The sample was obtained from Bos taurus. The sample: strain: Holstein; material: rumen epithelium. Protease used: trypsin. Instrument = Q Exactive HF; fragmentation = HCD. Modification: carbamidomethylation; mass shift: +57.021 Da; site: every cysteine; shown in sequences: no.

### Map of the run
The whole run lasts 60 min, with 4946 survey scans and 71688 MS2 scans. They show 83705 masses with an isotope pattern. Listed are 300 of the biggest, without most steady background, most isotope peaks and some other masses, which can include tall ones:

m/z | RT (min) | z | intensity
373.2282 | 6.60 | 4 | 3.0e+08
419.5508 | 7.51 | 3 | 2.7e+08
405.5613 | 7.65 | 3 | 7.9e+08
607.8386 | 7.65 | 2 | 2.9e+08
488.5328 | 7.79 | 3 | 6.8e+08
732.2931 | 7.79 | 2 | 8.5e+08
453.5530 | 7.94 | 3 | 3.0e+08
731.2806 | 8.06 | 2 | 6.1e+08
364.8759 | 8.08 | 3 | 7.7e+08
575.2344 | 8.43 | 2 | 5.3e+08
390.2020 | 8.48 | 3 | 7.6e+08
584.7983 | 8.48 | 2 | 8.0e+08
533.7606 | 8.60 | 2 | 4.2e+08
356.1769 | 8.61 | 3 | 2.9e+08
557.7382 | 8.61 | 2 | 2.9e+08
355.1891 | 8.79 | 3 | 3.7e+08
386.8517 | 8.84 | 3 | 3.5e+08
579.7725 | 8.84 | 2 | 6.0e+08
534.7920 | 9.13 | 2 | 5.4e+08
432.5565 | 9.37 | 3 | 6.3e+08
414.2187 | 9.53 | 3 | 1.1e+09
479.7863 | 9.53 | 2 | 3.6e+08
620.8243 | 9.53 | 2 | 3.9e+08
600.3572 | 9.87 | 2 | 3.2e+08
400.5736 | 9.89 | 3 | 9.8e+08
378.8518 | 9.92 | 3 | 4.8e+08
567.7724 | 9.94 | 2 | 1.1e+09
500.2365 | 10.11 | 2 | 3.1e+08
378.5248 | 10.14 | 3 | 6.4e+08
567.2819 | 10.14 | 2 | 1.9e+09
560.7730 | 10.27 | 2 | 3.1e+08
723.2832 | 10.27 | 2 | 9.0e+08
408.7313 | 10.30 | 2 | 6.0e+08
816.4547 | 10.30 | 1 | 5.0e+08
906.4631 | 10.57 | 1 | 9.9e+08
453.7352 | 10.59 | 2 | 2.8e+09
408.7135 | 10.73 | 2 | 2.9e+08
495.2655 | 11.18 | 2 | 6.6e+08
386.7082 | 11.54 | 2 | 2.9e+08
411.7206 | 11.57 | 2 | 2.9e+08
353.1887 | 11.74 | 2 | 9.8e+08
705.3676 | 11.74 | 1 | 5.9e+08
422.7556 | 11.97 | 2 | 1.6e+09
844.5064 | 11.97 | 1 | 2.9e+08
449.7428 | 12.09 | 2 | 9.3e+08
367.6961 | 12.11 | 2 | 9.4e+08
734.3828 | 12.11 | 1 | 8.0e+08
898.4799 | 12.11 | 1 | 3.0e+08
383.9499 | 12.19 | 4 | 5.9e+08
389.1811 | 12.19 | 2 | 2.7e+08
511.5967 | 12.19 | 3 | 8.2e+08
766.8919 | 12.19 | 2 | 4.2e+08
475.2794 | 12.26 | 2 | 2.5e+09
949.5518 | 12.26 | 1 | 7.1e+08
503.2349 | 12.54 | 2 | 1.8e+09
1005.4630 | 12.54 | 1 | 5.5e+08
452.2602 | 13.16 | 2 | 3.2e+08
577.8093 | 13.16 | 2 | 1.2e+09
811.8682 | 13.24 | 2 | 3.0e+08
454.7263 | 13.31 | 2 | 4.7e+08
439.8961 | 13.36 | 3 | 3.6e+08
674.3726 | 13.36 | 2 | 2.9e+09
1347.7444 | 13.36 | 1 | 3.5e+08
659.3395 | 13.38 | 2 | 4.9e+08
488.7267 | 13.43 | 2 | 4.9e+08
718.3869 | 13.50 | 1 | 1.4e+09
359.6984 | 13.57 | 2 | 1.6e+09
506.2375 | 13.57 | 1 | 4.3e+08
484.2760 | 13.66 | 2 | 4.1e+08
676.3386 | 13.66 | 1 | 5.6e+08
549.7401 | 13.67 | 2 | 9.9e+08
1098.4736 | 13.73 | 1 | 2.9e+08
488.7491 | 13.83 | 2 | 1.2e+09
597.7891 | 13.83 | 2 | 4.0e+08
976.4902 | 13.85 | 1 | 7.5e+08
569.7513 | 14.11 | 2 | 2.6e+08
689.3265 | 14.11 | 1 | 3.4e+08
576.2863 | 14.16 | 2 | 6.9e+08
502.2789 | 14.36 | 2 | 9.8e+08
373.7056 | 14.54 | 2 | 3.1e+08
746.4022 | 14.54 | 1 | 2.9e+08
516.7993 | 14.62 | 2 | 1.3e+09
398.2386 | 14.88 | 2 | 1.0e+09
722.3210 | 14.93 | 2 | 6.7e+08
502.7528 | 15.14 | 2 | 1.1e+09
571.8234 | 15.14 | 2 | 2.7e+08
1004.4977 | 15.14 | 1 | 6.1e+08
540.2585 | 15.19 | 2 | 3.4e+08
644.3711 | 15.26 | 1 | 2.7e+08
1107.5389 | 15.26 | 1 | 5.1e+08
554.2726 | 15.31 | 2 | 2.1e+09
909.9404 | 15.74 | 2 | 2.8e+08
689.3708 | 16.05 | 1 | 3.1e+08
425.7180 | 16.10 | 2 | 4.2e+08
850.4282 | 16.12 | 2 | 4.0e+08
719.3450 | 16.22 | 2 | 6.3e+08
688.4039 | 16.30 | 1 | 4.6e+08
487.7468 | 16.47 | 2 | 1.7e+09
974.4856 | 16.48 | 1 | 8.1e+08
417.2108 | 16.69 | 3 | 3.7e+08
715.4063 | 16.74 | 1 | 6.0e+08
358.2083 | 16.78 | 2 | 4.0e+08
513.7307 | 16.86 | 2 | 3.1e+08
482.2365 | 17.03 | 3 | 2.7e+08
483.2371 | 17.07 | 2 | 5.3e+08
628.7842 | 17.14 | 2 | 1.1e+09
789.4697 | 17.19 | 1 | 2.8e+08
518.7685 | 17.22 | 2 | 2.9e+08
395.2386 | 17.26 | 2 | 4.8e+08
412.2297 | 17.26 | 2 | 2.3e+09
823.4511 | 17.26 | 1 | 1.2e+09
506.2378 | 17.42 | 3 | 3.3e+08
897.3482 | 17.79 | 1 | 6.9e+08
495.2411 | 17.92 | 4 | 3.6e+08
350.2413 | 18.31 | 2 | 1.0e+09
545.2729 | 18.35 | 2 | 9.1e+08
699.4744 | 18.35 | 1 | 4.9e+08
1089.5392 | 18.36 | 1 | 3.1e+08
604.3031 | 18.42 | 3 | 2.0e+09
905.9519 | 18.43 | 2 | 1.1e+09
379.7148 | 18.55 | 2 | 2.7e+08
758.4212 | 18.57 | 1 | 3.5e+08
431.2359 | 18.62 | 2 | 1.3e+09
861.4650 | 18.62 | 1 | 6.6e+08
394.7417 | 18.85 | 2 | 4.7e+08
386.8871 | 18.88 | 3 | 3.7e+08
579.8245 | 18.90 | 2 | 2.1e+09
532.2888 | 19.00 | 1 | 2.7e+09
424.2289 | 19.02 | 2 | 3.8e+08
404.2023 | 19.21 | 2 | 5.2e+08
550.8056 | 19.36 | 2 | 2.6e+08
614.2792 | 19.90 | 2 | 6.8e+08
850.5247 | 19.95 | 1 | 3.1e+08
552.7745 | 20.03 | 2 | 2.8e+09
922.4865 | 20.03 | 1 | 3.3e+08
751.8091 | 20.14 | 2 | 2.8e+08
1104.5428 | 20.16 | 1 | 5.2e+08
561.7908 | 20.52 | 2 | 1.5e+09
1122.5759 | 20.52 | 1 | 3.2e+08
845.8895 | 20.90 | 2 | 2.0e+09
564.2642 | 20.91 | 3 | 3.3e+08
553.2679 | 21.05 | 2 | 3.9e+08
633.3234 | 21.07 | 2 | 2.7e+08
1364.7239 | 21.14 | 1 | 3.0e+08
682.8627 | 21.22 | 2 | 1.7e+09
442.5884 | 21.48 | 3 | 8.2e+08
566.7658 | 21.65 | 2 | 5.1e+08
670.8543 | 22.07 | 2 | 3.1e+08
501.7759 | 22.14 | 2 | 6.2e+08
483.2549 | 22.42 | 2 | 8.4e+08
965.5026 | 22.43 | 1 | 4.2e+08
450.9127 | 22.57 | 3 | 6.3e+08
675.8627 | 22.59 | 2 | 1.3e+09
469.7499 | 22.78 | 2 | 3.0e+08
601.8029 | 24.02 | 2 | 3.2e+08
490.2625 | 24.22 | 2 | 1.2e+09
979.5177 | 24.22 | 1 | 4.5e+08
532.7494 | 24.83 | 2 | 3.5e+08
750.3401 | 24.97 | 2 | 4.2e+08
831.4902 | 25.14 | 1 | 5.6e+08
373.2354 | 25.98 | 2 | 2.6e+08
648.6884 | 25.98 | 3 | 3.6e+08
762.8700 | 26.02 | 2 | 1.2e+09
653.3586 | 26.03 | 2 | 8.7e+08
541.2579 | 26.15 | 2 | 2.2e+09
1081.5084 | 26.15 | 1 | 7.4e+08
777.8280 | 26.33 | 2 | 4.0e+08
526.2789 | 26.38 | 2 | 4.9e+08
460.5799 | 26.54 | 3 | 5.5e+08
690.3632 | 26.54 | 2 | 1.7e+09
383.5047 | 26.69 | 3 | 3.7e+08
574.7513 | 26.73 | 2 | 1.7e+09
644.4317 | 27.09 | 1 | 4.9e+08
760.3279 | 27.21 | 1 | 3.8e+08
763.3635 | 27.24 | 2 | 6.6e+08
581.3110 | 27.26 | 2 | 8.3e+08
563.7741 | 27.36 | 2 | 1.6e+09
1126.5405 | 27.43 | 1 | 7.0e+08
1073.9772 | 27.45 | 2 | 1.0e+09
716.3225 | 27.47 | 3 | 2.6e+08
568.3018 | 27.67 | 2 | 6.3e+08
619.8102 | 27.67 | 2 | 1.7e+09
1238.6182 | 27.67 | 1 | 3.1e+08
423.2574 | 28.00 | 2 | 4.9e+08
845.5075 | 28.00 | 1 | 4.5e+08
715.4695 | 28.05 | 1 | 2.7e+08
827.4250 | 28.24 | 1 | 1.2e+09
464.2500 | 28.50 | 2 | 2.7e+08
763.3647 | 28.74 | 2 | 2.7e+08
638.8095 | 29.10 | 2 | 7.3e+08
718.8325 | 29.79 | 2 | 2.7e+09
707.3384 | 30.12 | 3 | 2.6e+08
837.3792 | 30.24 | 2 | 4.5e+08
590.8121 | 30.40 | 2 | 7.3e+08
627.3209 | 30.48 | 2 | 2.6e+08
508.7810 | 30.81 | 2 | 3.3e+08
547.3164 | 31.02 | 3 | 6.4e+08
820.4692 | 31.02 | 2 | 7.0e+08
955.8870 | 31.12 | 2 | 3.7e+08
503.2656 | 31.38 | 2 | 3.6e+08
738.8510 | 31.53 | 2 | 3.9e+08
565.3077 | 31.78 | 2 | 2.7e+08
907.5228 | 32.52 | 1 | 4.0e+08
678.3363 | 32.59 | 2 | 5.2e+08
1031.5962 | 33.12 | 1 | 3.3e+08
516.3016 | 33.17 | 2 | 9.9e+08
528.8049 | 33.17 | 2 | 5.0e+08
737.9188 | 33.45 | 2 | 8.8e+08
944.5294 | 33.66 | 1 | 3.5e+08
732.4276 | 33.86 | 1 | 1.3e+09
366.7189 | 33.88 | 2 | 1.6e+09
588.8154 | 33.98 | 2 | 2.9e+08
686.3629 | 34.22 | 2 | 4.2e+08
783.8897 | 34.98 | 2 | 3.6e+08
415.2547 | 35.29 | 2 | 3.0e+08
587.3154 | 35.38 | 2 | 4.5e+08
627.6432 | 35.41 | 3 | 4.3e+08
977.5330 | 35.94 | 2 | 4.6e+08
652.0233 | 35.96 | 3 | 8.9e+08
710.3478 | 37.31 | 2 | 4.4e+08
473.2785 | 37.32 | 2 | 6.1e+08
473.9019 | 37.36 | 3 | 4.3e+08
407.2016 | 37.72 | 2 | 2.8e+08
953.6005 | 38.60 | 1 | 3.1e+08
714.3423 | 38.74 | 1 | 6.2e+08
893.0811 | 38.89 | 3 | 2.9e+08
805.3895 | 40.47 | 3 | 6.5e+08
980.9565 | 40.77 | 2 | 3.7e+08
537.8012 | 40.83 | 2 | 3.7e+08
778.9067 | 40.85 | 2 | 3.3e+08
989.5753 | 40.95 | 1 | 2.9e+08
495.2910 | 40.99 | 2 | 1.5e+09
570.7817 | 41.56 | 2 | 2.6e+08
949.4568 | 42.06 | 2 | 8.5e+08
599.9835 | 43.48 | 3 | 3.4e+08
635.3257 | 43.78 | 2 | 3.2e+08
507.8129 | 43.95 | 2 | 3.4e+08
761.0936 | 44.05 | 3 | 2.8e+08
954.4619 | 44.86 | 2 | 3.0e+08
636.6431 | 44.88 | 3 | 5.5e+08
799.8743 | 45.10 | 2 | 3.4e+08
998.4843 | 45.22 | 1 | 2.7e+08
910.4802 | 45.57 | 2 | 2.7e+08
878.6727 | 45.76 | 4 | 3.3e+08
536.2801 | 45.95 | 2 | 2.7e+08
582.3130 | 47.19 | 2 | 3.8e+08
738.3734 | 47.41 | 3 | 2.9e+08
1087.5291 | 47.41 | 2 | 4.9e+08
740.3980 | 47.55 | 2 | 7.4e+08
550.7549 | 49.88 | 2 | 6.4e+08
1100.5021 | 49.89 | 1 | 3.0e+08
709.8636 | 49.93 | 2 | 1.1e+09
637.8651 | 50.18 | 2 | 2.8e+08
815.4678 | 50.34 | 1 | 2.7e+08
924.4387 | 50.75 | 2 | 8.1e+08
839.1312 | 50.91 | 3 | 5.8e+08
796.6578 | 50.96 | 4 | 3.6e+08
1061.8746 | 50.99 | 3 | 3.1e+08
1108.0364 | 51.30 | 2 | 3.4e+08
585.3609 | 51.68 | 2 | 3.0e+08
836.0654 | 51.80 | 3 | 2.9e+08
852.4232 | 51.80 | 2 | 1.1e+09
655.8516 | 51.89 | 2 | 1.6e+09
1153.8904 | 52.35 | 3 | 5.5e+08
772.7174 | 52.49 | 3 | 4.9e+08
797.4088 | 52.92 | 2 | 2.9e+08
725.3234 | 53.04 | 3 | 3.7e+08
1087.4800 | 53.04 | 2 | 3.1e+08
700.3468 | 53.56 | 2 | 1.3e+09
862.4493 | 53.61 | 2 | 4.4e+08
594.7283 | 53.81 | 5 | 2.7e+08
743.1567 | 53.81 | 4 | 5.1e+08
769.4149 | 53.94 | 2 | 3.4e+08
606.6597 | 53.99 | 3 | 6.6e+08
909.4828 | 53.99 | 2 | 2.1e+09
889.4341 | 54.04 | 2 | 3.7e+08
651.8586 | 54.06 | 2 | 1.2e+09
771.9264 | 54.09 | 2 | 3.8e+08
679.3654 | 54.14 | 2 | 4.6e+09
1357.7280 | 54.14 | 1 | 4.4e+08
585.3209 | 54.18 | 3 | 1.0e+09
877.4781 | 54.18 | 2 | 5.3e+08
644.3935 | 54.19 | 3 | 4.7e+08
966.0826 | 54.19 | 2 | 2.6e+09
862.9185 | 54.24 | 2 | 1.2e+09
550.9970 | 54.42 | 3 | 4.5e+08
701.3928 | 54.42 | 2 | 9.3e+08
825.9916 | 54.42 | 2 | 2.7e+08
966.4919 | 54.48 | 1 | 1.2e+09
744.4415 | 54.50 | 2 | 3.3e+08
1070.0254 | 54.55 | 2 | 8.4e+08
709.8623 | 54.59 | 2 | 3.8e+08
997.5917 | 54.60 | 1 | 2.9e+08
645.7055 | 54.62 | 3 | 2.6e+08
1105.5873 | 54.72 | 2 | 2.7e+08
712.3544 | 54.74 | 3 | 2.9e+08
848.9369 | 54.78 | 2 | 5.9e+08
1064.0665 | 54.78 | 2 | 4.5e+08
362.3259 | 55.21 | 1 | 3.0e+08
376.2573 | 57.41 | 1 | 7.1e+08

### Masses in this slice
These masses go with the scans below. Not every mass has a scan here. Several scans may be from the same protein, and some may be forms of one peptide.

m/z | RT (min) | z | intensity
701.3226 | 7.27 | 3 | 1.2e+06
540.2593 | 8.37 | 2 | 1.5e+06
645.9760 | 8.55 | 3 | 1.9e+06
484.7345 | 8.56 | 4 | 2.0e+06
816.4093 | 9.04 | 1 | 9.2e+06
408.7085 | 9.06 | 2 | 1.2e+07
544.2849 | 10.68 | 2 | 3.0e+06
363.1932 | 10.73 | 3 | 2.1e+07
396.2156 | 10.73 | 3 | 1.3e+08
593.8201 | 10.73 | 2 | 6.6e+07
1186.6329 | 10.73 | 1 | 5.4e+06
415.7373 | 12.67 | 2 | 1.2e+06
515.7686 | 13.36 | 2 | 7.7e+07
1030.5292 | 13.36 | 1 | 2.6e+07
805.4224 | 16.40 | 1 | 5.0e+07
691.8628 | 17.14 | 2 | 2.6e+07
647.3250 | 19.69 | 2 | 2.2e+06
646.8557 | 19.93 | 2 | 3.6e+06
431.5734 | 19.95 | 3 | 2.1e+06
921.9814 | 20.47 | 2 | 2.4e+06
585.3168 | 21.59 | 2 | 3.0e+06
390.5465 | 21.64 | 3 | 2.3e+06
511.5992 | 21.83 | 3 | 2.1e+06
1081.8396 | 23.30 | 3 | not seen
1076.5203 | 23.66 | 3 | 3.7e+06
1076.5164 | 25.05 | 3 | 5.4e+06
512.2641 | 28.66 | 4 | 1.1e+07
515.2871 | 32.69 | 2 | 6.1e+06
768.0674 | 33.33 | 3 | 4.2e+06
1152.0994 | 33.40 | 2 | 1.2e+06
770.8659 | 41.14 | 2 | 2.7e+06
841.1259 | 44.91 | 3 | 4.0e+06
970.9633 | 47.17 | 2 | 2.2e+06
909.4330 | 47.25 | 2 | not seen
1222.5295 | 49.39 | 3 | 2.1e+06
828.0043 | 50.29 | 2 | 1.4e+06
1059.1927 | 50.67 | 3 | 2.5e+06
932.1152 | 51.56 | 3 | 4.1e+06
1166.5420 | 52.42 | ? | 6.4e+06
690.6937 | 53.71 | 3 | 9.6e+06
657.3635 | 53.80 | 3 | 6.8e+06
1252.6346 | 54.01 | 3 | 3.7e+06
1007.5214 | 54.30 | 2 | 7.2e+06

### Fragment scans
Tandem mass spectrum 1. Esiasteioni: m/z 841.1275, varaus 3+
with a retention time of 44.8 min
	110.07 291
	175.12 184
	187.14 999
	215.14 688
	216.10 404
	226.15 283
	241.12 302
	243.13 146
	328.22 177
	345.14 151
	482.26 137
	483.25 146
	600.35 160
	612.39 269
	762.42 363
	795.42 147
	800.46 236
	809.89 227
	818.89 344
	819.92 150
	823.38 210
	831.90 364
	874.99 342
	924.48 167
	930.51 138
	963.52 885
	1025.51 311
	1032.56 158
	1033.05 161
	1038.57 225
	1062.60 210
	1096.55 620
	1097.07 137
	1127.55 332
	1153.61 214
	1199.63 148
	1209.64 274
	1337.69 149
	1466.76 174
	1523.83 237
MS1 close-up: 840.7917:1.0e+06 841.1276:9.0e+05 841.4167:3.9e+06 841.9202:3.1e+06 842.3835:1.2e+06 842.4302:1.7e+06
Best hit: TILEWEPKPINHVYTVQISPR via the M+1 peak
How sure: almost certain, 99%
Ion assignments: 175.12 y1; 600.35 y5; 800.46 y7; 963.52 y8; 482.26 y8(2+); 1062.60 y9; 1523.83 y13; 762.42 y13(2+); 874.99 y15(2+); 1032.56 y17(2+); 1097.07 y18(2+); 1153.61 y19(2+); 215.14 b2; 328.22 b3; 930.51 y16-H2O(2+); 187.14 a2; 226.15 int PK; 243.13 int LE; 110.07 immonium H

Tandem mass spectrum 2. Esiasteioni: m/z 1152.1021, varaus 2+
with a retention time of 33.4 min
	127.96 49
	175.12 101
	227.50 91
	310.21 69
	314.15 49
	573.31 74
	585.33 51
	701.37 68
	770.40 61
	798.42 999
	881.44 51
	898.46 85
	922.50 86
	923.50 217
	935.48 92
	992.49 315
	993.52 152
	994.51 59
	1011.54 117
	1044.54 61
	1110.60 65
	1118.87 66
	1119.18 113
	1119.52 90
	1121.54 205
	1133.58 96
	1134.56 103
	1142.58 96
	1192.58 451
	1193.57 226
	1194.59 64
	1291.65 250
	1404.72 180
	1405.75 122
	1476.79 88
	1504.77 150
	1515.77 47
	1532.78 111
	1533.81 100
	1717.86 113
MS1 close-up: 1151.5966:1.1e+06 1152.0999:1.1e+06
Best hit: LTLEQGQQLVAEGHPGAGQAAAR via the M+1 peak
How sure: almost certain, 99%
Ion assignments: 175.12 y1; 573.31 y6; 701.37 y8; 798.42 y9; 935.48 y10; 992.49 y11; 1121.54 y12; 1192.58 y13; 1291.65 y14; 1404.72 y15; 1532.78 y16; 1717.86 y18; 1044.54 y21(2+); 585.33 b5; 770.40 b7; 898.46 b8; 1011.54 b9; 1110.60 b10; 1504.77 b14; 993.52 b20(2+); 1515.77 y16-NH3; 310.21 b3-H2O; 881.44 b8-NH3; 994.51 b9-NH3; 1142.58 prec-H2O(2+); 314.15 int QGQ

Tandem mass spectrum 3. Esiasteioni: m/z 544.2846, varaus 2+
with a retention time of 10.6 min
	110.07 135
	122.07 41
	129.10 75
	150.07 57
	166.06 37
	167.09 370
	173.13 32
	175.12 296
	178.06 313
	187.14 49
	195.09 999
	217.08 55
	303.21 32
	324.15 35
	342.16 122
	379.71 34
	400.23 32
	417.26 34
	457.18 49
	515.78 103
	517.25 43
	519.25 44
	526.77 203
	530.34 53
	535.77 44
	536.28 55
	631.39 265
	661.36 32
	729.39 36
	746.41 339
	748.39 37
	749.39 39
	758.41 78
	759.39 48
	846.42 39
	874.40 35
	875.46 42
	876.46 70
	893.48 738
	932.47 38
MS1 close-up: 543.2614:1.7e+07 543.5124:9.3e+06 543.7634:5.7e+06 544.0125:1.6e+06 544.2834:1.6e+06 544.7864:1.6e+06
Best hit: GHFDTLNKR
How sure: almost certain, 99%
Ion assignments: 175.12 y1; 303.21 y2; 417.26 y3; 530.34 y4; 631.39 y5; 746.41 y6; 893.48 y7; 515.78 y8(2+); 195.09 b2; 342.16 b3; 457.18 b4; 400.23 y3-NH3; 729.39 y6-NH3; 876.46 y7-NH3; 324.15 b3-H2O; 167.09 a2; 535.77 prec-NH3(2+); 217.08 int DT; 110.07 immonium H

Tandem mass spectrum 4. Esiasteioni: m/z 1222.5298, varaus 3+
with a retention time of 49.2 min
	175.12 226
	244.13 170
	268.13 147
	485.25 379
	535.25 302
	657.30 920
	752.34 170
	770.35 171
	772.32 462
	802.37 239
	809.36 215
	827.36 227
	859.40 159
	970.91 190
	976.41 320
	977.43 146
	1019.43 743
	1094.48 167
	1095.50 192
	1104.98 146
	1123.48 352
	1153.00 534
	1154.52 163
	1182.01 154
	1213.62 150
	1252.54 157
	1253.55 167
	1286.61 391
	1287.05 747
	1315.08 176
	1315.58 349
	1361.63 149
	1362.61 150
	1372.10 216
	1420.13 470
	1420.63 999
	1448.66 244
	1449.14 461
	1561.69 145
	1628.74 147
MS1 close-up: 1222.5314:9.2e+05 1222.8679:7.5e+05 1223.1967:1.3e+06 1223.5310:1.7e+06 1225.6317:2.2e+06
Best hit: GSQGSQGPAGPP[Oxidation]GPP[Oxidation]GPP[Oxidation]GPP[Oxidation]GPSGGGYEFGFDGDFYR
How sure: less likely, 30%
Ion assignments: 175.12 y1; 485.25 y3; 657.30 y5; 772.32 y6; 976.41 y8; 1123.48 y9; 1252.54 y10; 970.91 y18(2+); 1019.43 y19(2+); 1153.00 y22(2+); 1315.08 y26(2+); 1420.13 y28(2+); 770.35 b9; 827.36 b10; 1094.48 b13; 1361.63 b16; 1628.74 b19; 1362.61 y27-H2O(2+); 752.34 b9-H2O; 809.36 b10-H2O; 268.13 int GPP[Oxidation]; 535.25 int PP[Oxidation]GPP[Oxidation]G; 1253.55 y10 iso1; 1315.58 y26(2+) iso1; 1420.63 y28(2+) iso1

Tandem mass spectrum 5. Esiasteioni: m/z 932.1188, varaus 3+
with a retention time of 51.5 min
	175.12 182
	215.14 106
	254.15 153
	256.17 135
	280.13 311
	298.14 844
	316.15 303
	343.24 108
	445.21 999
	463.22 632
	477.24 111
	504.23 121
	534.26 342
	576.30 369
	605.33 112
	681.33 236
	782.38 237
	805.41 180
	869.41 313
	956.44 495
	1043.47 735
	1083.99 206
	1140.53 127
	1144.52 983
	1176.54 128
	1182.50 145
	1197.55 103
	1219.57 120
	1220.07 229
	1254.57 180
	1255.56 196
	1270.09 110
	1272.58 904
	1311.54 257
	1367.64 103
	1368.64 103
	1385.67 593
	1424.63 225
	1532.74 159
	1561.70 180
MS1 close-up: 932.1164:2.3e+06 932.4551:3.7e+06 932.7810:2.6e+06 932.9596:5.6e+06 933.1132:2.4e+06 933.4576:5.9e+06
Best hit: AALTSALSIQNYHLECTETQAWMR
How sure: highly likely, 90%
Ion assignments: 175.12 y1; 1182.50 y9; 1311.54 y10; 1424.63 y11; 1561.70 y12; 1083.99 y17(2+); 1140.53 y18(2+); 1219.57 y20(2+); 1270.09 y21(2+); 256.17 b3; 1220.07 y20(2+) iso1

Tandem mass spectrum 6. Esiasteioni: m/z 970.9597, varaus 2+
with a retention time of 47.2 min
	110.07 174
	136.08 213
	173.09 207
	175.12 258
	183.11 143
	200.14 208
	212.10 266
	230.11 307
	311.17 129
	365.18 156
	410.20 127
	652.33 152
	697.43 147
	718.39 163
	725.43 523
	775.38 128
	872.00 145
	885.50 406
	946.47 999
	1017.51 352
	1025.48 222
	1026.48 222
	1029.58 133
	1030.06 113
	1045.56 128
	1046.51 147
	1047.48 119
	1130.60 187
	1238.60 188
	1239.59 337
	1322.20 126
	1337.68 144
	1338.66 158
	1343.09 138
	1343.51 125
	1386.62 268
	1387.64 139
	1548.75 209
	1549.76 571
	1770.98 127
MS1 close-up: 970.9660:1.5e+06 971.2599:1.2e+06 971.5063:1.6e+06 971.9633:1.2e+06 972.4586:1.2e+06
Best hit: TAGYPNVNVNNFTTSWR
How sure: highly likely, 90%
Ion assignments: 175.12 y1; 1025.48 y8; 1238.60 y10; 1548.75 y13; 173.09 b2; 230.11 b3; 212.10 b3-H2O; 311.17 int PNV; 136.08 immonium Y; 1026.48 y8 iso1

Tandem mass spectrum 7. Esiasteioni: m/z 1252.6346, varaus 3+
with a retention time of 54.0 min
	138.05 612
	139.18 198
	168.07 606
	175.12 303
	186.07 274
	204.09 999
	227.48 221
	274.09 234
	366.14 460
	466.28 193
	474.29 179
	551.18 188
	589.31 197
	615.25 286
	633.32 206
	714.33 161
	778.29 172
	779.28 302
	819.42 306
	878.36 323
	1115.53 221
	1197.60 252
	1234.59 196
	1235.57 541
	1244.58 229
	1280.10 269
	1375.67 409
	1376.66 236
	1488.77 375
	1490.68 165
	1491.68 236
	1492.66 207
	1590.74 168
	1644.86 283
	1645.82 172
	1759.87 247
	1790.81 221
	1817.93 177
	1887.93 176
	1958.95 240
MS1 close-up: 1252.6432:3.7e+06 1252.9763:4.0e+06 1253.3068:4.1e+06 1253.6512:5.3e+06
Best hit: unassigned

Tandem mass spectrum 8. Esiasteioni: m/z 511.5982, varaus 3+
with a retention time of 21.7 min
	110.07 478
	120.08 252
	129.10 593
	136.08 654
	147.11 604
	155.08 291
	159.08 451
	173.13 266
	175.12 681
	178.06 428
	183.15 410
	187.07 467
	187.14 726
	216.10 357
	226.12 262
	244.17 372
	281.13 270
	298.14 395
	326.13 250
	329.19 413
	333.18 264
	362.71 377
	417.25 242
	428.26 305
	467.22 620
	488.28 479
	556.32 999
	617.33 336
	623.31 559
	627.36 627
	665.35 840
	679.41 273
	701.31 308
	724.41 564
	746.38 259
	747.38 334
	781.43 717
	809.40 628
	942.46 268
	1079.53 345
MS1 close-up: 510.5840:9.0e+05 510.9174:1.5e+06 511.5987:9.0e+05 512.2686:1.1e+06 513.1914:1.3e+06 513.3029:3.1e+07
Best hit: GEP[Oxidation]GPAGAVGPAGAVGPR
How sure: more likely than not, 65%
Ion assignments: 175.12 y1; 329.19 y3; 428.26 y4; 556.32 y6; 627.36 y7; 724.41 y8; 362.71 y8(2+); 781.43 y9; 187.07 b2; 665.35 y16-NH3(2+); 159.08 a2; 226.12 int GPA; 467.22 int P[Oxidation]GPAGA

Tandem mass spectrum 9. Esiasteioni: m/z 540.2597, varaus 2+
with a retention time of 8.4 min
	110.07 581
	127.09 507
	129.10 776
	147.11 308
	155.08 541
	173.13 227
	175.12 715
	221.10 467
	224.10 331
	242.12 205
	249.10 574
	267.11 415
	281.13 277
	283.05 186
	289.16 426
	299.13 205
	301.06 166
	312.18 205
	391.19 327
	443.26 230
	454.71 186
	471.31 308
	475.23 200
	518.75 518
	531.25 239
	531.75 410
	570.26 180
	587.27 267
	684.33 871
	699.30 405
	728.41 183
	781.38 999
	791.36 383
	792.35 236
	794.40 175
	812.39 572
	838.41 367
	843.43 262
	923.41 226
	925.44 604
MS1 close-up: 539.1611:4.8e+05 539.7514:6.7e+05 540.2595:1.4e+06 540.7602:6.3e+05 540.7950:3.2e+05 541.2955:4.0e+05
Best hit: GPSGPPGPDGNK
How sure: almost certain, 99%
Ion assignments: 147.11 y1; 587.27 y6; 684.33 y7; 781.38 y8; 391.19 y8(2+); 838.41 y9; 925.44 y10; 155.08 b2; 242.12 b3; 299.13 b4; 129.10 y1-H2O; 454.71 y10-NH3(2+); 224.10 b3-H2O; 281.13 b4-H2O; 475.23 b6-H2O; 127.09 a2; 531.25 prec-H2O(2+); 531.75 prec-NH3(2+)

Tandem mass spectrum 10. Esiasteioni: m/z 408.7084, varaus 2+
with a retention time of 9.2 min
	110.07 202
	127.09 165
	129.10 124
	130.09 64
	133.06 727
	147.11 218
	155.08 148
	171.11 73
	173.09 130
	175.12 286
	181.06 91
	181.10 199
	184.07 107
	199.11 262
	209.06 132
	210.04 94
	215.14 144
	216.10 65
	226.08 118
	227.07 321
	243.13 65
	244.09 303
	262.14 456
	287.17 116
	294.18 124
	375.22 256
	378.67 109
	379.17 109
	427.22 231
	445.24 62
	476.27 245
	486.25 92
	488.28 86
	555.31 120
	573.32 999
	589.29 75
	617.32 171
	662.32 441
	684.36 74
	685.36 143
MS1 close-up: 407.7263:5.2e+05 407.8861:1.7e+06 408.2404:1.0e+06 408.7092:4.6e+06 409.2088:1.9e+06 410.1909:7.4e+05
Best hit: DQPTIDK
How sure: almost certain, 99%
Ion assignments: 147.11 y1; 262.14 y2; 375.22 y3; 476.27 y4; 573.32 y5; 244.09 b2; 129.10 y1-H2O; 130.09 y1-NH3; 555.31 y5-H2O; 684.36 y6-NH3; 226.08 b2-H2O; 227.07 b2-NH3; 216.10 a2; 171.11 int PT-CO; 181.10 int PT-H2O; 199.11 int PT; 215.14 int TI; 427.22 int PTID

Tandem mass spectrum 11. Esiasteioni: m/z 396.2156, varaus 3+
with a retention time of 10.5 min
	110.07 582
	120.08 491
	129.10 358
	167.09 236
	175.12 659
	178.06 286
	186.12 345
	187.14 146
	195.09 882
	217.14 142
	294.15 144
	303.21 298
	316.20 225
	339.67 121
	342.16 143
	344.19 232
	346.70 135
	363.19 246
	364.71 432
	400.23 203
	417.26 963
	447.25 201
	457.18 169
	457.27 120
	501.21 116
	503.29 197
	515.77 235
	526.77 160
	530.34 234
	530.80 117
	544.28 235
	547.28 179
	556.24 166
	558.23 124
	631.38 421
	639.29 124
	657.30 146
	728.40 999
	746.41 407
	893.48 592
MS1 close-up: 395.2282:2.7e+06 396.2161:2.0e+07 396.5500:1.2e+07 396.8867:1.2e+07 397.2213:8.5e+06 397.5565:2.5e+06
Against scan 3, the neutral mass is about 99.07 Da heavier. The peaks in common include scan 3's y1, y2, y3, y4, y5, y6, y7 and y8(2+). Moved by the same mass: that scan's b2 to 294.15 (b3 here), b4 to 556.24 (b5 here).
Best hit: VGHFDTLNKR
How sure: almost certain, 99%
Ion assignments: 175.12 y1; 303.21 y2; 417.26 y3; 530.34 y4; 631.38 y5; 316.20 y5(2+); 746.41 y6; 893.48 y7; 447.25 y7(2+); 515.77 y8(2+); 344.19 y8(3+); 544.28 y9(2+); 363.19 y9(3+); 294.15 b3; 556.24 b5; 657.30 b6; 400.23 y3-NH3; 728.40 y6-H2O; 364.71 y6-H2O(2+); 639.29 b6-H2O; 129.10 a2; 167.09 int GH-CO; 195.09 int GH; 342.16 int GHF; 457.18 int GHFD; 501.21 int HFDT; 110.07 immonium H; 120.08 immonium F

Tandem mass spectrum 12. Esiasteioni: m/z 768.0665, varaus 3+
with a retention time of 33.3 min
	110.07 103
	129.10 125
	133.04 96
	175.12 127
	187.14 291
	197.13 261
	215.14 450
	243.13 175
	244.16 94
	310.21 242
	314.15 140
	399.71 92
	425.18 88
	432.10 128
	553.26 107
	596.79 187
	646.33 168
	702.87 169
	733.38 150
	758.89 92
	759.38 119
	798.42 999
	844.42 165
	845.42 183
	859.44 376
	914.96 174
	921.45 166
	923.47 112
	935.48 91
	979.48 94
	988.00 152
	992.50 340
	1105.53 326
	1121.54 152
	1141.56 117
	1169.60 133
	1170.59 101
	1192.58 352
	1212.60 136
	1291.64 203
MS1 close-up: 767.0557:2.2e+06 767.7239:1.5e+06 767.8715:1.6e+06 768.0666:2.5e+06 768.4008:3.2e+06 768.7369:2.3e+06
Best hit: LTLEQGQQLVAEGHPGAGQAAAR
How sure: almost certain, 99%
Ion assignments: 175.12 y1; 798.42 y9; 399.71 y9(2+); 935.48 y10; 992.50 y11; 1121.54 y12; 1192.58 y13; 596.79 y13(2+); 1291.64 y14; 646.33 y14(2+); 702.87 y15(2+); 859.44 y18(2+); 923.47 y19(2+); 988.00 y20(2+); 215.14 b2; 914.96 y19-NH3(2+); 979.48 y20-NH3(2+); 197.13 b2-H2O; 310.21 b3-H2O; 187.14 a2; 243.13 int LE; 314.15 int QGQ; 110.07 immonium H

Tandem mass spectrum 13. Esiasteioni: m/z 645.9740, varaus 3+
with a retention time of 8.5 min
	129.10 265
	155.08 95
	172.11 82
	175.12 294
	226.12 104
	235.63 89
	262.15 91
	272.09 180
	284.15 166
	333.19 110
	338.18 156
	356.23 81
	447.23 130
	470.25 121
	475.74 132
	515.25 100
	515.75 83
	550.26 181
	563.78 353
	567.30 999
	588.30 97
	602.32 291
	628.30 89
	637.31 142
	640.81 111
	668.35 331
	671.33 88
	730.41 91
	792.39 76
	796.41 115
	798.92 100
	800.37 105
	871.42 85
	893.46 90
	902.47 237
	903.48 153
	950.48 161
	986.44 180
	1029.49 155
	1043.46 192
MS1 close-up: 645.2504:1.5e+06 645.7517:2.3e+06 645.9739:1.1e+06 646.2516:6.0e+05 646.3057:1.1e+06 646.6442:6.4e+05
Best hit: KVQAEDEADGPQTPHASR
How sure: almost certain, 99%
Ion assignments: 175.12 y1; 262.15 y2; 333.19 y3; 470.25 y4; 235.63 y4(2+); 567.30 y5; 284.15 y5(2+); 668.35 y6; 796.41 y7; 893.46 y8; 447.23 y8(2+); 950.48 y9; 475.74 y9(2+); 356.23 b3; 671.33 b6; 800.37 b7; 871.42 b8; 986.44 b9; 1043.46 b10; 155.08 int GP; 226.12 int PQ

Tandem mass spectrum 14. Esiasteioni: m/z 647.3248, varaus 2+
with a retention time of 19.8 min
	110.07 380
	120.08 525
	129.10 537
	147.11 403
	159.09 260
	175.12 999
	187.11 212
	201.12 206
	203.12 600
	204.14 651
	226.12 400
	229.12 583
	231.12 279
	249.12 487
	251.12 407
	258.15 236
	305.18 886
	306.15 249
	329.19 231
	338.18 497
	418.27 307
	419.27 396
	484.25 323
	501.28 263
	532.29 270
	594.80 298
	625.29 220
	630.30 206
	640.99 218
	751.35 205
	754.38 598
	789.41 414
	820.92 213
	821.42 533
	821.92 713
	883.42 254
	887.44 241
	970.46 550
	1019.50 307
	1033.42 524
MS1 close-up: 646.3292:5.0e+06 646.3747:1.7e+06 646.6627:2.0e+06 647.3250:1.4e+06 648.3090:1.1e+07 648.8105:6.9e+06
Best hit: [Gln->pyro-Glu]-QLVSEGNVHAEK
How sure: highly likely, 90%
Ion assignments: 147.11 y1; 484.25 y4; 754.38 y7; 883.42 y8; 970.46 y9; 129.10 y1-H2O; 258.15 y2-H2O; 110.07 immonium H

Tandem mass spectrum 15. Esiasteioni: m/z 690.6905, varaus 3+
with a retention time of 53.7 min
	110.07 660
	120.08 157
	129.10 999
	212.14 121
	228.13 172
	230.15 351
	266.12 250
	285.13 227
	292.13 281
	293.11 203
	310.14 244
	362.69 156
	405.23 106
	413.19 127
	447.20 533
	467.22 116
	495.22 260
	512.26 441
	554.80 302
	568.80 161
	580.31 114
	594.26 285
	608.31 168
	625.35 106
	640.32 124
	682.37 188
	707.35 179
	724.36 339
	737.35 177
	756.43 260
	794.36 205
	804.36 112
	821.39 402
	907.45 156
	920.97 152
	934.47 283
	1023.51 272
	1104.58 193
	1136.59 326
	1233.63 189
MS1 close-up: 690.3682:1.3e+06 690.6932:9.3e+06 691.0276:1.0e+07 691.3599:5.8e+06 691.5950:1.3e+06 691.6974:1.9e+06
Best hit: TKLEDHLEGIINIFHQY
How sure: almost certain, 99%
Ion assignments: 310.14 y2; 447.20 y3; 594.26 y4; 707.35 y5; 821.39 y6; 934.47 y7; 1104.58 y9; 1233.63 y10; 920.97 y15(2+); 230.15 b2; 724.36 b6; 362.69 b6(2+); 1023.51 b9; 512.26 b9(2+); 1136.59 b10; 568.80 b10(2+); 625.35 b11(2+); 682.37 b12(2+); 292.13 y2-H2O; 293.11 y2-NH3; 804.36 y6-NH3; 608.31 y10-H2O(2+); 212.14 b2-H2O; 228.13 int IN; 266.12 int HQ; 285.13 int FH; 413.19 int FHQ; 495.22 int LEDH; 110.07 immonium H; 120.08 immonium F

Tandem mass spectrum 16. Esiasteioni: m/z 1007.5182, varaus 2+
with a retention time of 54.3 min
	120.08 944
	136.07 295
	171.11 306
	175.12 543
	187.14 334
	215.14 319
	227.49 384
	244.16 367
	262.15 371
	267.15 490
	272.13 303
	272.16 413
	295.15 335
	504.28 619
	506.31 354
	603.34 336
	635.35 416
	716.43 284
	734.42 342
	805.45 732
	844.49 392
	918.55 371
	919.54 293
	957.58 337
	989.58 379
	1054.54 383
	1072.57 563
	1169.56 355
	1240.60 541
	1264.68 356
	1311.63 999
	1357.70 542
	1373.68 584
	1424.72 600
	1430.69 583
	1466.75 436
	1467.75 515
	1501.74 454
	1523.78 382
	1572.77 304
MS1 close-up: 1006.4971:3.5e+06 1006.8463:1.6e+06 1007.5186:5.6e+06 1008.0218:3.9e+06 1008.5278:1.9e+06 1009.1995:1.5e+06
Best hit: TLGVAAAGPELAELQEMWK
How sure: highly likely, 90%
Ion assignments: 1373.68 y11; 1430.69 y12; 1501.74 y13; 1572.77 y14; 215.14 b2; 272.16 b3; 187.14 a2; 244.16 a3
Apparently also in the isolation window: FEGGVVIAADMLGSYGSLAR/2 at m/z 1007.01, with 175.12 y1; 1054.54 y10; 1169.56 y11; 1240.60 y12; 1311.63 y13; 1424.72 y14; 1523.78 y15

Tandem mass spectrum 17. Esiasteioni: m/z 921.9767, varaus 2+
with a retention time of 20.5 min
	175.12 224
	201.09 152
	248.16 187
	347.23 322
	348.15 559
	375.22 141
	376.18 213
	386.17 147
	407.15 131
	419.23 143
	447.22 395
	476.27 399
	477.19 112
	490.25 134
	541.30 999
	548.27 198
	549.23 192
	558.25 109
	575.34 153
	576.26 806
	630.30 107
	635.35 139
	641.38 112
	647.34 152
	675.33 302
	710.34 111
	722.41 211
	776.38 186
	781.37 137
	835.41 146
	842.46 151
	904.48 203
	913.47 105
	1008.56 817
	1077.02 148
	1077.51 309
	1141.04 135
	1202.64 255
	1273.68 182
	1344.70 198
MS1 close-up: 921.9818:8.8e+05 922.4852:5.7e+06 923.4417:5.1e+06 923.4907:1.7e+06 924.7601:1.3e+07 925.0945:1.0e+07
Best hit: EANALAAGHPAQAPAINAR
How sure: highly likely, 90%
Ion assignments: 175.12 y1; 641.38 y6; 1008.56 y10; 1202.64 y12; 1273.68 y13; 1344.70 y14; 201.09 b2; 386.17 b4; 835.41 b9; 913.47 prec-NH3(2+)

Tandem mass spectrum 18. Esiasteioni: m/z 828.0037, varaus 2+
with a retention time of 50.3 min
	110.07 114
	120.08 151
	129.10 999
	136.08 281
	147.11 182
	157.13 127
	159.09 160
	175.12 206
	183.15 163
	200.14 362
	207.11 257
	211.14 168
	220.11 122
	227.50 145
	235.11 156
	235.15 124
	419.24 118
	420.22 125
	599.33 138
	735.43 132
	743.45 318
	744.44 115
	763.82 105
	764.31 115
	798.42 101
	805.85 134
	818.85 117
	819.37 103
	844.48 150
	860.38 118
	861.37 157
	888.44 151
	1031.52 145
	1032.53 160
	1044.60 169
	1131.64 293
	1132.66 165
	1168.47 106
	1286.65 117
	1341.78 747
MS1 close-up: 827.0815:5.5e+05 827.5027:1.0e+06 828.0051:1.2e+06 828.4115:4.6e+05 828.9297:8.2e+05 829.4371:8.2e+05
Best hit: not identified

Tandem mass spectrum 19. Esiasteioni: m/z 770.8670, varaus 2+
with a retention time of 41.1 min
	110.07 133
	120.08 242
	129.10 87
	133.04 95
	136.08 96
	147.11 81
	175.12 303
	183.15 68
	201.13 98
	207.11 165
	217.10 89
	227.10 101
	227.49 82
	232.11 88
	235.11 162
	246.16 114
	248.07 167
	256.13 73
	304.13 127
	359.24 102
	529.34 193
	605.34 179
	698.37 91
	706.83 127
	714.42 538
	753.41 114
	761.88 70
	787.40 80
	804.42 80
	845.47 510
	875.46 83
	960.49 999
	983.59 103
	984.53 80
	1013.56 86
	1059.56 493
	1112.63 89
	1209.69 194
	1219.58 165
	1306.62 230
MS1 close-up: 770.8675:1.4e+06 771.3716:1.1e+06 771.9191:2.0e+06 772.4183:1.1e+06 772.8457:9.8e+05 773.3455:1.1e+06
Best hit: FSSCVDMGQGLLAR
How sure: almost certain, 99%
Ion assignments: 175.12 y1; 246.16 y2; 359.24 y3; 529.34 y5; 714.42 y7; 845.47 y8; 960.49 y9; 1059.56 y10; 1219.58 y11; 1306.62 y12; 235.11 b2; 217.10 b2-H2O; 304.13 b3-H2O; 207.11 a2; 248.07 int SC; 120.08 immonium F; 133.04 immonium C(cam)

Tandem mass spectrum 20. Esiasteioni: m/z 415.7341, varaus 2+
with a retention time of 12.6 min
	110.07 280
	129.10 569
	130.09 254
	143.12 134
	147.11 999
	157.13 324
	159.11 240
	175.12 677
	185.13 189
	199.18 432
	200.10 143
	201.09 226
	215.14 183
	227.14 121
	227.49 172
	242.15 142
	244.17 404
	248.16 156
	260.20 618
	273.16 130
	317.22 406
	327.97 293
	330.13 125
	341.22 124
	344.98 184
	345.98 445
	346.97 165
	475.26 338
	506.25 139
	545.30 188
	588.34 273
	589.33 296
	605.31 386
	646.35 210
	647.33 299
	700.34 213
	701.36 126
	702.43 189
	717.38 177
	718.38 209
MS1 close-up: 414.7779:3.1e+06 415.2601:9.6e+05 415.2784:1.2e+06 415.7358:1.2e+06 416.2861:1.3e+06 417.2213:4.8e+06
Best hit: LQEAELK
How sure: about even, 45%
Not ruled out: IAEQELK [about even, 40%]
More than one sequence is compatible with the scan.
Ion assignments (best match): 147.11 y1; 260.20 y2; 589.33 y5; 717.38 y6; 242.15 b2; 129.10 y1-H2O; 130.09 y1-NH3; 700.34 y6-NH3; 330.13 int EAE

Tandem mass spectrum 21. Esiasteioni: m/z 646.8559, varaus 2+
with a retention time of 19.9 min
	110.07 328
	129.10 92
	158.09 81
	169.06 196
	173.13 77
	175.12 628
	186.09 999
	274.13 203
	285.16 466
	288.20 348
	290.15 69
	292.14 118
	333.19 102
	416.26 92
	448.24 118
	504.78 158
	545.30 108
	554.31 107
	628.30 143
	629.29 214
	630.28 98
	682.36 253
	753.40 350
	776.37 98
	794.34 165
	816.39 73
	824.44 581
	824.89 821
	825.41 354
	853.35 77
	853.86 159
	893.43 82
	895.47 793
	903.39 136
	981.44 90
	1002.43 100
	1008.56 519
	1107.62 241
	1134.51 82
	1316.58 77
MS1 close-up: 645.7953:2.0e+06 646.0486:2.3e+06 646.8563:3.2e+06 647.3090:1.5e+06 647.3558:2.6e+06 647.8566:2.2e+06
Best hit: GQVLAAAHELQR
How sure: almost certain, 99%
Ion assignments: 175.12 y1; 416.26 y3; 545.30 y4; 682.36 y5; 753.40 y6; 824.44 y7; 895.47 y8; 448.24 y8(2+); 1008.56 y9; 504.78 y9(2+); 1107.62 y10; 554.31 y10(2+); 186.09 b2; 285.16 b3; 169.06 b2-NH3; 158.09 a2; 110.07 immonium H

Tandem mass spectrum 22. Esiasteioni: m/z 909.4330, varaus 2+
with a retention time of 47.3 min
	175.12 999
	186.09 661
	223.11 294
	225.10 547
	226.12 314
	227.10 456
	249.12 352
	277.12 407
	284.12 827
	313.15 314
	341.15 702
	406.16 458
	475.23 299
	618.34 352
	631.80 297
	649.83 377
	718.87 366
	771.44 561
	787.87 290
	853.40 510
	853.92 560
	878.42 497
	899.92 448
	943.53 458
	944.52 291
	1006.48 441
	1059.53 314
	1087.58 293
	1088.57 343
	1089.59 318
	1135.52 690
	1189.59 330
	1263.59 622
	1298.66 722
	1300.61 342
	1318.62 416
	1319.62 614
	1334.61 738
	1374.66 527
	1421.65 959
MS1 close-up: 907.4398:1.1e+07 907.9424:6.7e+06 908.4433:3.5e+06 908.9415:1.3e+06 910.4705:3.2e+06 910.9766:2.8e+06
Best hit: GPELSAQEQMEGLLCR
How sure: almost certain, 99%
Ion assignments: 175.12 y1; 618.34 y5; 878.42 y7; 1006.48 y8; 1135.52 y9; 1263.59 y10; 1334.61 y11; 1421.65 y12; 284.12 b3

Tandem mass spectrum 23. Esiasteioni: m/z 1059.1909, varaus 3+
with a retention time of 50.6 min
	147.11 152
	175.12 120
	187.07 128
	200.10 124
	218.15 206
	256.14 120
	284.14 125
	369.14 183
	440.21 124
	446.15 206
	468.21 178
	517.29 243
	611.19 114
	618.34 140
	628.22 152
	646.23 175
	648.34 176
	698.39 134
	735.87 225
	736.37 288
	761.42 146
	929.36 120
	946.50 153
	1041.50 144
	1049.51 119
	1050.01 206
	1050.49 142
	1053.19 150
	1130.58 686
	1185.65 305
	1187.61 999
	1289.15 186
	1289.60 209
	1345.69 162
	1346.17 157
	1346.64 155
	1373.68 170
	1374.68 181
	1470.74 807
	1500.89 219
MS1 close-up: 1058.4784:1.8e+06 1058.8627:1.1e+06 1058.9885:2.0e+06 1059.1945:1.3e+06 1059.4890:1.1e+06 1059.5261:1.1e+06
Best hit: QAEGVLSSQEYVLSHTEMPGTLQAADATIK via the M+1 peak
How sure: about even, 40%
Not ruled out: QAEGVLSSQ[Deamidated]EYVLSHTEMPGTLQAADATIK [less likely, 15%]
Deamidation and a 13C precursor both add about 1 Da.
Ion assignments (best match): 147.11 y1; 618.34 y6; 1185.65 y12; 1289.15 y24(2+); 1345.69 y25(2+); 200.10 b2; 369.14 b4-NH3; 468.21 b5-NH3; 1053.19 prec-NH3(3+)

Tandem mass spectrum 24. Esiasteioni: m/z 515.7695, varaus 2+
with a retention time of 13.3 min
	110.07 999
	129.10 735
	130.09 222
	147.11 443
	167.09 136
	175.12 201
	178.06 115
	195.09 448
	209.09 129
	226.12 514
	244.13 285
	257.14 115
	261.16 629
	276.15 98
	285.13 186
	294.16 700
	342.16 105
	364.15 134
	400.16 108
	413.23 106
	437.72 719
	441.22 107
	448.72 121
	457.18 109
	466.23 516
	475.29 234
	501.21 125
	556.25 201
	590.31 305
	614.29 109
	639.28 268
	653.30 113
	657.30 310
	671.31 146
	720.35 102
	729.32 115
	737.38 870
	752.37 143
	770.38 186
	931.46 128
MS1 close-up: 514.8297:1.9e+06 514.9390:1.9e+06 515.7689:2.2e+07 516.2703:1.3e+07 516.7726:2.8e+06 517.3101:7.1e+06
Compared with scan 11, the neutral mass is about 156.10 Da lighter. The peaks in common include scan 11's b3, b5 and b6. Moved by the same mass: scan 11's y2 to 147.11 (y1 here), y3 to 261.16 (y2 here), y5 to 475.29 (y4 here), y6 to 590.31 (y5 here), y7 to 737.38 (y6 here).
Best hit: VGHFDTLNK
How sure: almost certain, 99%
Ion assignments: 147.11 y1; 261.16 y2; 475.29 y4; 590.31 y5; 737.38 y6; 437.72 y7(2+); 931.46 y8; 466.23 y8(2+); 294.16 b3; 441.22 b4; 556.25 b5; 657.30 b6; 770.38 b7; 130.09 y1-NH3; 244.13 y2-NH3; 720.35 y6-NH3; 276.15 b3-H2O; 639.28 b6-H2O; 752.37 b7-H2O; 129.10 a2; 413.23 a4; 167.09 int GH-CO; 195.09 int GH; 257.14 int HF-CO; 285.13 int HF; 342.16 int GHF; 364.15 int FDT; 400.16 int HFD; 501.21 int HFDT; 110.07 immonium H

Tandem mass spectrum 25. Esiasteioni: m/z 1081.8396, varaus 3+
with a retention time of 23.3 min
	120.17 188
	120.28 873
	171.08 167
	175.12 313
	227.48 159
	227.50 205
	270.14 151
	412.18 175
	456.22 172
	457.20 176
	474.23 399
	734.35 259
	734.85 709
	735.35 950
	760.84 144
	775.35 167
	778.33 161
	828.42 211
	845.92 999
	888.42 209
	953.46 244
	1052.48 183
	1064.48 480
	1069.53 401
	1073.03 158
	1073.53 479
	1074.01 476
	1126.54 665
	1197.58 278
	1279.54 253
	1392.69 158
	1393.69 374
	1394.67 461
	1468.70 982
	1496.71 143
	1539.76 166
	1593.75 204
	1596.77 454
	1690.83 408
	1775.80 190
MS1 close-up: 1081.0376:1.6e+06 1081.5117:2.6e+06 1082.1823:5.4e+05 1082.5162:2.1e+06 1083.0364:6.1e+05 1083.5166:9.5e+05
Best hit: GP[Oxidation]SGPP[Oxidation]GPDGNKGEP[Oxidation]GVVGAP[Oxidation]GTAGPSGPSGLP[Oxidation]GER
How sure: less likely, 25%
Not ruled out: GPSGP[Oxidation]P[Oxidation]GPDGNKGEP[Oxidation]GVVGAP[Oxidation]GTAGPSGPSGLP[Oxidation]GER [less likely, 5%]
These differ only in where the modification sits.
Ion assignments (best match): 175.12 y1; 474.23 y4; 828.42 y8; 1069.53 y11; 1126.54 y12; 1197.58 y13; 1468.70 y16; 734.85 y16(2+); 1539.76 y17; 1596.77 y18; 1593.75 y35(2+); 171.08 b2; 412.18 b5; 1279.54 b14; 1775.80 b20; 888.42 b20(2+); 456.22 y4-H2O; 457.20 y4-NH3; 270.14 int P[Oxidation]GV; 735.35 y16(2+) iso1

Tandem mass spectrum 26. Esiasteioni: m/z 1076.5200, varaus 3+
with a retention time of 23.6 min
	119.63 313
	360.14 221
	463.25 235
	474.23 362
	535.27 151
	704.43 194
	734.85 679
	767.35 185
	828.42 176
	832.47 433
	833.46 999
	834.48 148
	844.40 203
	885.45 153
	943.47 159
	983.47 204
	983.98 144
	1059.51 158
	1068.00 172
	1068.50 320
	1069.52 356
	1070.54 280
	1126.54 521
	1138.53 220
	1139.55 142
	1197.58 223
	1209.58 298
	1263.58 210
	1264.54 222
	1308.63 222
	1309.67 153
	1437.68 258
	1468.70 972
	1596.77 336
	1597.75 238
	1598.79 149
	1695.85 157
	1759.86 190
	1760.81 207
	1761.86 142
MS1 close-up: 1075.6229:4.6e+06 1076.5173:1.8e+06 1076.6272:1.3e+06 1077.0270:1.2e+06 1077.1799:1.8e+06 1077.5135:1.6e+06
Best hit: GPSGPP[Oxidation]GPDGNKGEP[Oxidation]GVVGAP[Oxidation]GTAGPSGPSGLP[Oxidation]GER
How sure: less likely, 25%
Ion assignments: 474.23 y4; 828.42 y8; 885.45 y9; 1069.52 y11; 535.27 y11(2+); 1126.54 y12; 1197.58 y13; 1468.70 y16; 734.85 y16(2+); 1596.77 y18; 1695.85 y19; 1263.58 b14; 1759.86 b20

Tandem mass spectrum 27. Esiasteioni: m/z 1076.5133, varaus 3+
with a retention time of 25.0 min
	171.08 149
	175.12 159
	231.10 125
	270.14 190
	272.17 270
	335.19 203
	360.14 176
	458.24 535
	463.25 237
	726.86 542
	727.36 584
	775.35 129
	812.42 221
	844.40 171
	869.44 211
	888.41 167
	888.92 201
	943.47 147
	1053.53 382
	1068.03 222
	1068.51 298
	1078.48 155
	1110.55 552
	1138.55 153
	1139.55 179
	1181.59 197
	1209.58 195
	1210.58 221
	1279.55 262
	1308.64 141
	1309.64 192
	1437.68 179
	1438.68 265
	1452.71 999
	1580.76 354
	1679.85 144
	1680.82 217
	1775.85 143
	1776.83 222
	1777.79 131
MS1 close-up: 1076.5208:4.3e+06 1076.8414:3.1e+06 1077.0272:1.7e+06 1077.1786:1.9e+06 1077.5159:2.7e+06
Best hit: GP[Oxidation]SGPP[Oxidation]GPDGNKGEP[Oxidation]GVVGAP[Oxidation]GTAGPSGPSGLPGER
How sure: less likely, 25%
Ion assignments: 175.12 y1; 458.24 y4; 812.42 y8; 869.44 y9; 1053.53 y11; 1110.55 y12; 1181.59 y13; 1452.71 y16; 726.86 y16(2+); 1580.76 y18; 1679.85 y19; 1068.03 y24(2+); 171.08 b2; 1279.55 b14; 888.41 b20(2+); 270.14 int P[Oxidation]GV; 727.36 y16(2+) iso1; 888.92 b20(2+) iso1

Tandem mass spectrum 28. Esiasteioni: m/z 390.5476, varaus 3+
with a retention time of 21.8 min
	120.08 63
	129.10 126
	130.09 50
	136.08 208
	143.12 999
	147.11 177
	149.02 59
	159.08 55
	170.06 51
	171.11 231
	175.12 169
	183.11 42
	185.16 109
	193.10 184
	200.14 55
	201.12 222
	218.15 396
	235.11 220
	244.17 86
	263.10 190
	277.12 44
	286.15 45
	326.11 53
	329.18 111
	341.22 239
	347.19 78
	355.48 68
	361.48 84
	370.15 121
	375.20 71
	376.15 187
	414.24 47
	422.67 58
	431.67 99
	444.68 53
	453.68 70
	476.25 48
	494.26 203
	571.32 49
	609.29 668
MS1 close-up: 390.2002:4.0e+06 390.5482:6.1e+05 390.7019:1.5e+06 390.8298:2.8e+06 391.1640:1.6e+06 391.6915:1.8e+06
Best hit: DLNPNFKPPK
How sure: highly likely, 90%
Ion assignments: 147.11 y1; 244.17 y2; 341.22 y3; 171.11 y3(2+); 414.24 y7(2+); 129.10 y1-H2O; 130.09 y1-NH3; 201.12 a2; 120.08 immonium F

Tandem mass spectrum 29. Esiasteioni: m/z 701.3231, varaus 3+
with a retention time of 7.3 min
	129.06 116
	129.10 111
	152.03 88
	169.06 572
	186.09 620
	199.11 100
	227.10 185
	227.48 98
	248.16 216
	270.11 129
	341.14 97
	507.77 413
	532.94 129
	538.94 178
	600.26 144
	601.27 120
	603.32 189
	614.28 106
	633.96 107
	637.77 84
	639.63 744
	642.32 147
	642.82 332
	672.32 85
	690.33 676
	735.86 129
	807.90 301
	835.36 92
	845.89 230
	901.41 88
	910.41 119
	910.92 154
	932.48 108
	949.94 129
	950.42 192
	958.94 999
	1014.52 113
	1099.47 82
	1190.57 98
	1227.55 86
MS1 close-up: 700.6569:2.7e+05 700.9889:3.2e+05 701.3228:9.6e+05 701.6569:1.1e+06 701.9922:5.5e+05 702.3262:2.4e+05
Best hit: GQPENEEKEENKPSEETK
How sure: highly likely, 90%
Ion assignments: 248.16 y2; 690.33 y6; 932.48 y8; 1190.57 y10; 845.89 y14(2+); 910.41 y15(2+); 958.94 y16(2+); 639.63 y16(3+); 186.09 b2; 129.10 y1-H2O; 672.32 y6-H2O; 901.41 y15-H2O(2+); 949.94 y16-H2O(2+); 950.42 y16-NH3(2+); 169.06 b2-NH3; 199.11 int PE-CO; 227.10 int PE; 341.14 int PEN; 910.92 y15(2+) iso1

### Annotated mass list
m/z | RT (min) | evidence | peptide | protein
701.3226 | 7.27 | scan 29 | GQPENEEKEENKPSEETK | HP1BP3
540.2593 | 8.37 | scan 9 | GPSGPPGPDGNK | COL1A2
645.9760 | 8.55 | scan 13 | KVQAEDEADGPQTPHASR | CLIP1
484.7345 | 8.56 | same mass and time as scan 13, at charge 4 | KVQAEDEADGPQTPHASR | CLIP1
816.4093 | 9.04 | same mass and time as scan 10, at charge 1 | DQPTIDK | S100A12
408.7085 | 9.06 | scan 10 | DQPTIDK | S100A12
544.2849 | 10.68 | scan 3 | GHFDTLNKR | S100A12
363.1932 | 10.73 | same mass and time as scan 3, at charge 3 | GHFDTLNKR | S100A12
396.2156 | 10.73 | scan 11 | VGHFDTLNKR | S100A12
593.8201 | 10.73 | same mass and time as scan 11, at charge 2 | VGHFDTLNKR | S100A12
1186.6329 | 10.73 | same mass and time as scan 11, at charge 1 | VGHFDTLNKR | S100A12
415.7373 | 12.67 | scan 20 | LQEAELK (only a guess) | CLIP1, if the peptide is right
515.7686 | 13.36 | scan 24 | VGHFDTLNK | S100A12
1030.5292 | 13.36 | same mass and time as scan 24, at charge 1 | VGHFDTLNK | S100A12
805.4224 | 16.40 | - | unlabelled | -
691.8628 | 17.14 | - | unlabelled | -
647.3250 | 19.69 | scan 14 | [Gln->pyro-Glu]-QLVSEGNVHAEK | SPTBN2
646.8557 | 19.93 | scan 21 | GQVLAAAHELQR | SPTBN2
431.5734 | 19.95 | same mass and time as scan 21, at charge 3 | GQVLAAAHELQR | SPTBN2
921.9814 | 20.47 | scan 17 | EANALAAGHPAQAPAINAR | SPTBN2
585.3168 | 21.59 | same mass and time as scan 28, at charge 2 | DLNPNFKPPK | NARS
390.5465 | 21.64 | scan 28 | DLNPNFKPPK | NARS
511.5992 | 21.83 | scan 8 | GEP[Oxidation]GPAGAVGPAGAVGPR (uncertain) | COL1A2, if the peptide is right
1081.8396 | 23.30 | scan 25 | GP[Oxidation]SGPP[Oxidation]GPDGNKGEP[Oxidation]GVVGAP[Oxidation]GTAGPSGPSGLP[Oxidation]GER (only a guess) | COL1A2, if the peptide is right
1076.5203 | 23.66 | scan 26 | GPSGPP[Oxidation]GPDGNKGEP[Oxidation]GVVGAP[Oxidation]GTAGPSGPSGLP[Oxidation]GER (only a guess) | COL1A2, if the peptide is right
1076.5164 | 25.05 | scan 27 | GP[Oxidation]SGPP[Oxidation]GPDGNKGEP[Oxidation]GVVGAP[Oxidation]GTAGPSGPSGLPGER (only a guess) | COL1A2, if the peptide is right
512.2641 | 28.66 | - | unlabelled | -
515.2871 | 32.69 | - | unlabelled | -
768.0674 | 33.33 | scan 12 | LTLEQGQQLVAEGHPGAGQAAAR | SPTBN2
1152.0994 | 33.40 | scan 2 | LTLEQGQQLVAEGHPGAGQAAAR via the M+1 peak | SPTBN2
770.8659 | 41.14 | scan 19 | FSSCVDMGQGLLAR | SPTBN2
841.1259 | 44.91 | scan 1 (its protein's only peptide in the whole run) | TILEWEPKPINHVYTVQISPR via the M+1 peak | F3 (rests on one peptide)
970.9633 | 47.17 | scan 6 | TAGYPNVNVNNFTTSWR | SPTBN2
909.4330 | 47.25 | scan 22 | GPELSAQEQMEGLLCR | SPTBN2
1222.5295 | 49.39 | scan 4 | GSQGSQGPAGPP[Oxidation]GPP[Oxidation]GPP[Oxidation]GPP[Oxidation]GPSGGGYEFGFDGDFYR (only a guess) | COL1A2, if the peptide is right
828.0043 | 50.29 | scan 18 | unlabelled | -
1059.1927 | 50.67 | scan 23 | QAEGVLSSQEYVLSHTEMPGTLQAADATIK via the M+1 peak (only a guess) | SPTBN2, if the peptide is right
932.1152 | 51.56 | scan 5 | AALTSALSIQNYHLECTETQAWMR | SPTBN2
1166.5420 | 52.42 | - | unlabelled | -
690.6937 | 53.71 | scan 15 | TKLEDHLEGIINIFHQY | S100A12
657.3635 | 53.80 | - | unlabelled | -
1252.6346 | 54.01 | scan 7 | unlabelled | -
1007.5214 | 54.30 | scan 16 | TLGVAAAGPELAELQEMWK | SPTBN2

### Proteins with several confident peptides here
- Scans 2, 5, 6, 12, 14, 16, 17, 19, 21 and 22: 9 peptides of Spectrin beta chain (SPTBN2, A0AAA9TLS4). These scans cover residues 218-234, 727-749, 980-1003, 1049-1067, 1265-1276, 1581-1599, 1822-1833, 1991-2004 and 2235-2250 of its 2413 residues. Scan 23 may belong here too.
- Scans 3, 10, 11, 15 and 24: 5 peptides of Protein S100-A12 (S100A12, P79105). These scans cover residues 2-18, 22-31 and 50-56 of its 92 residues.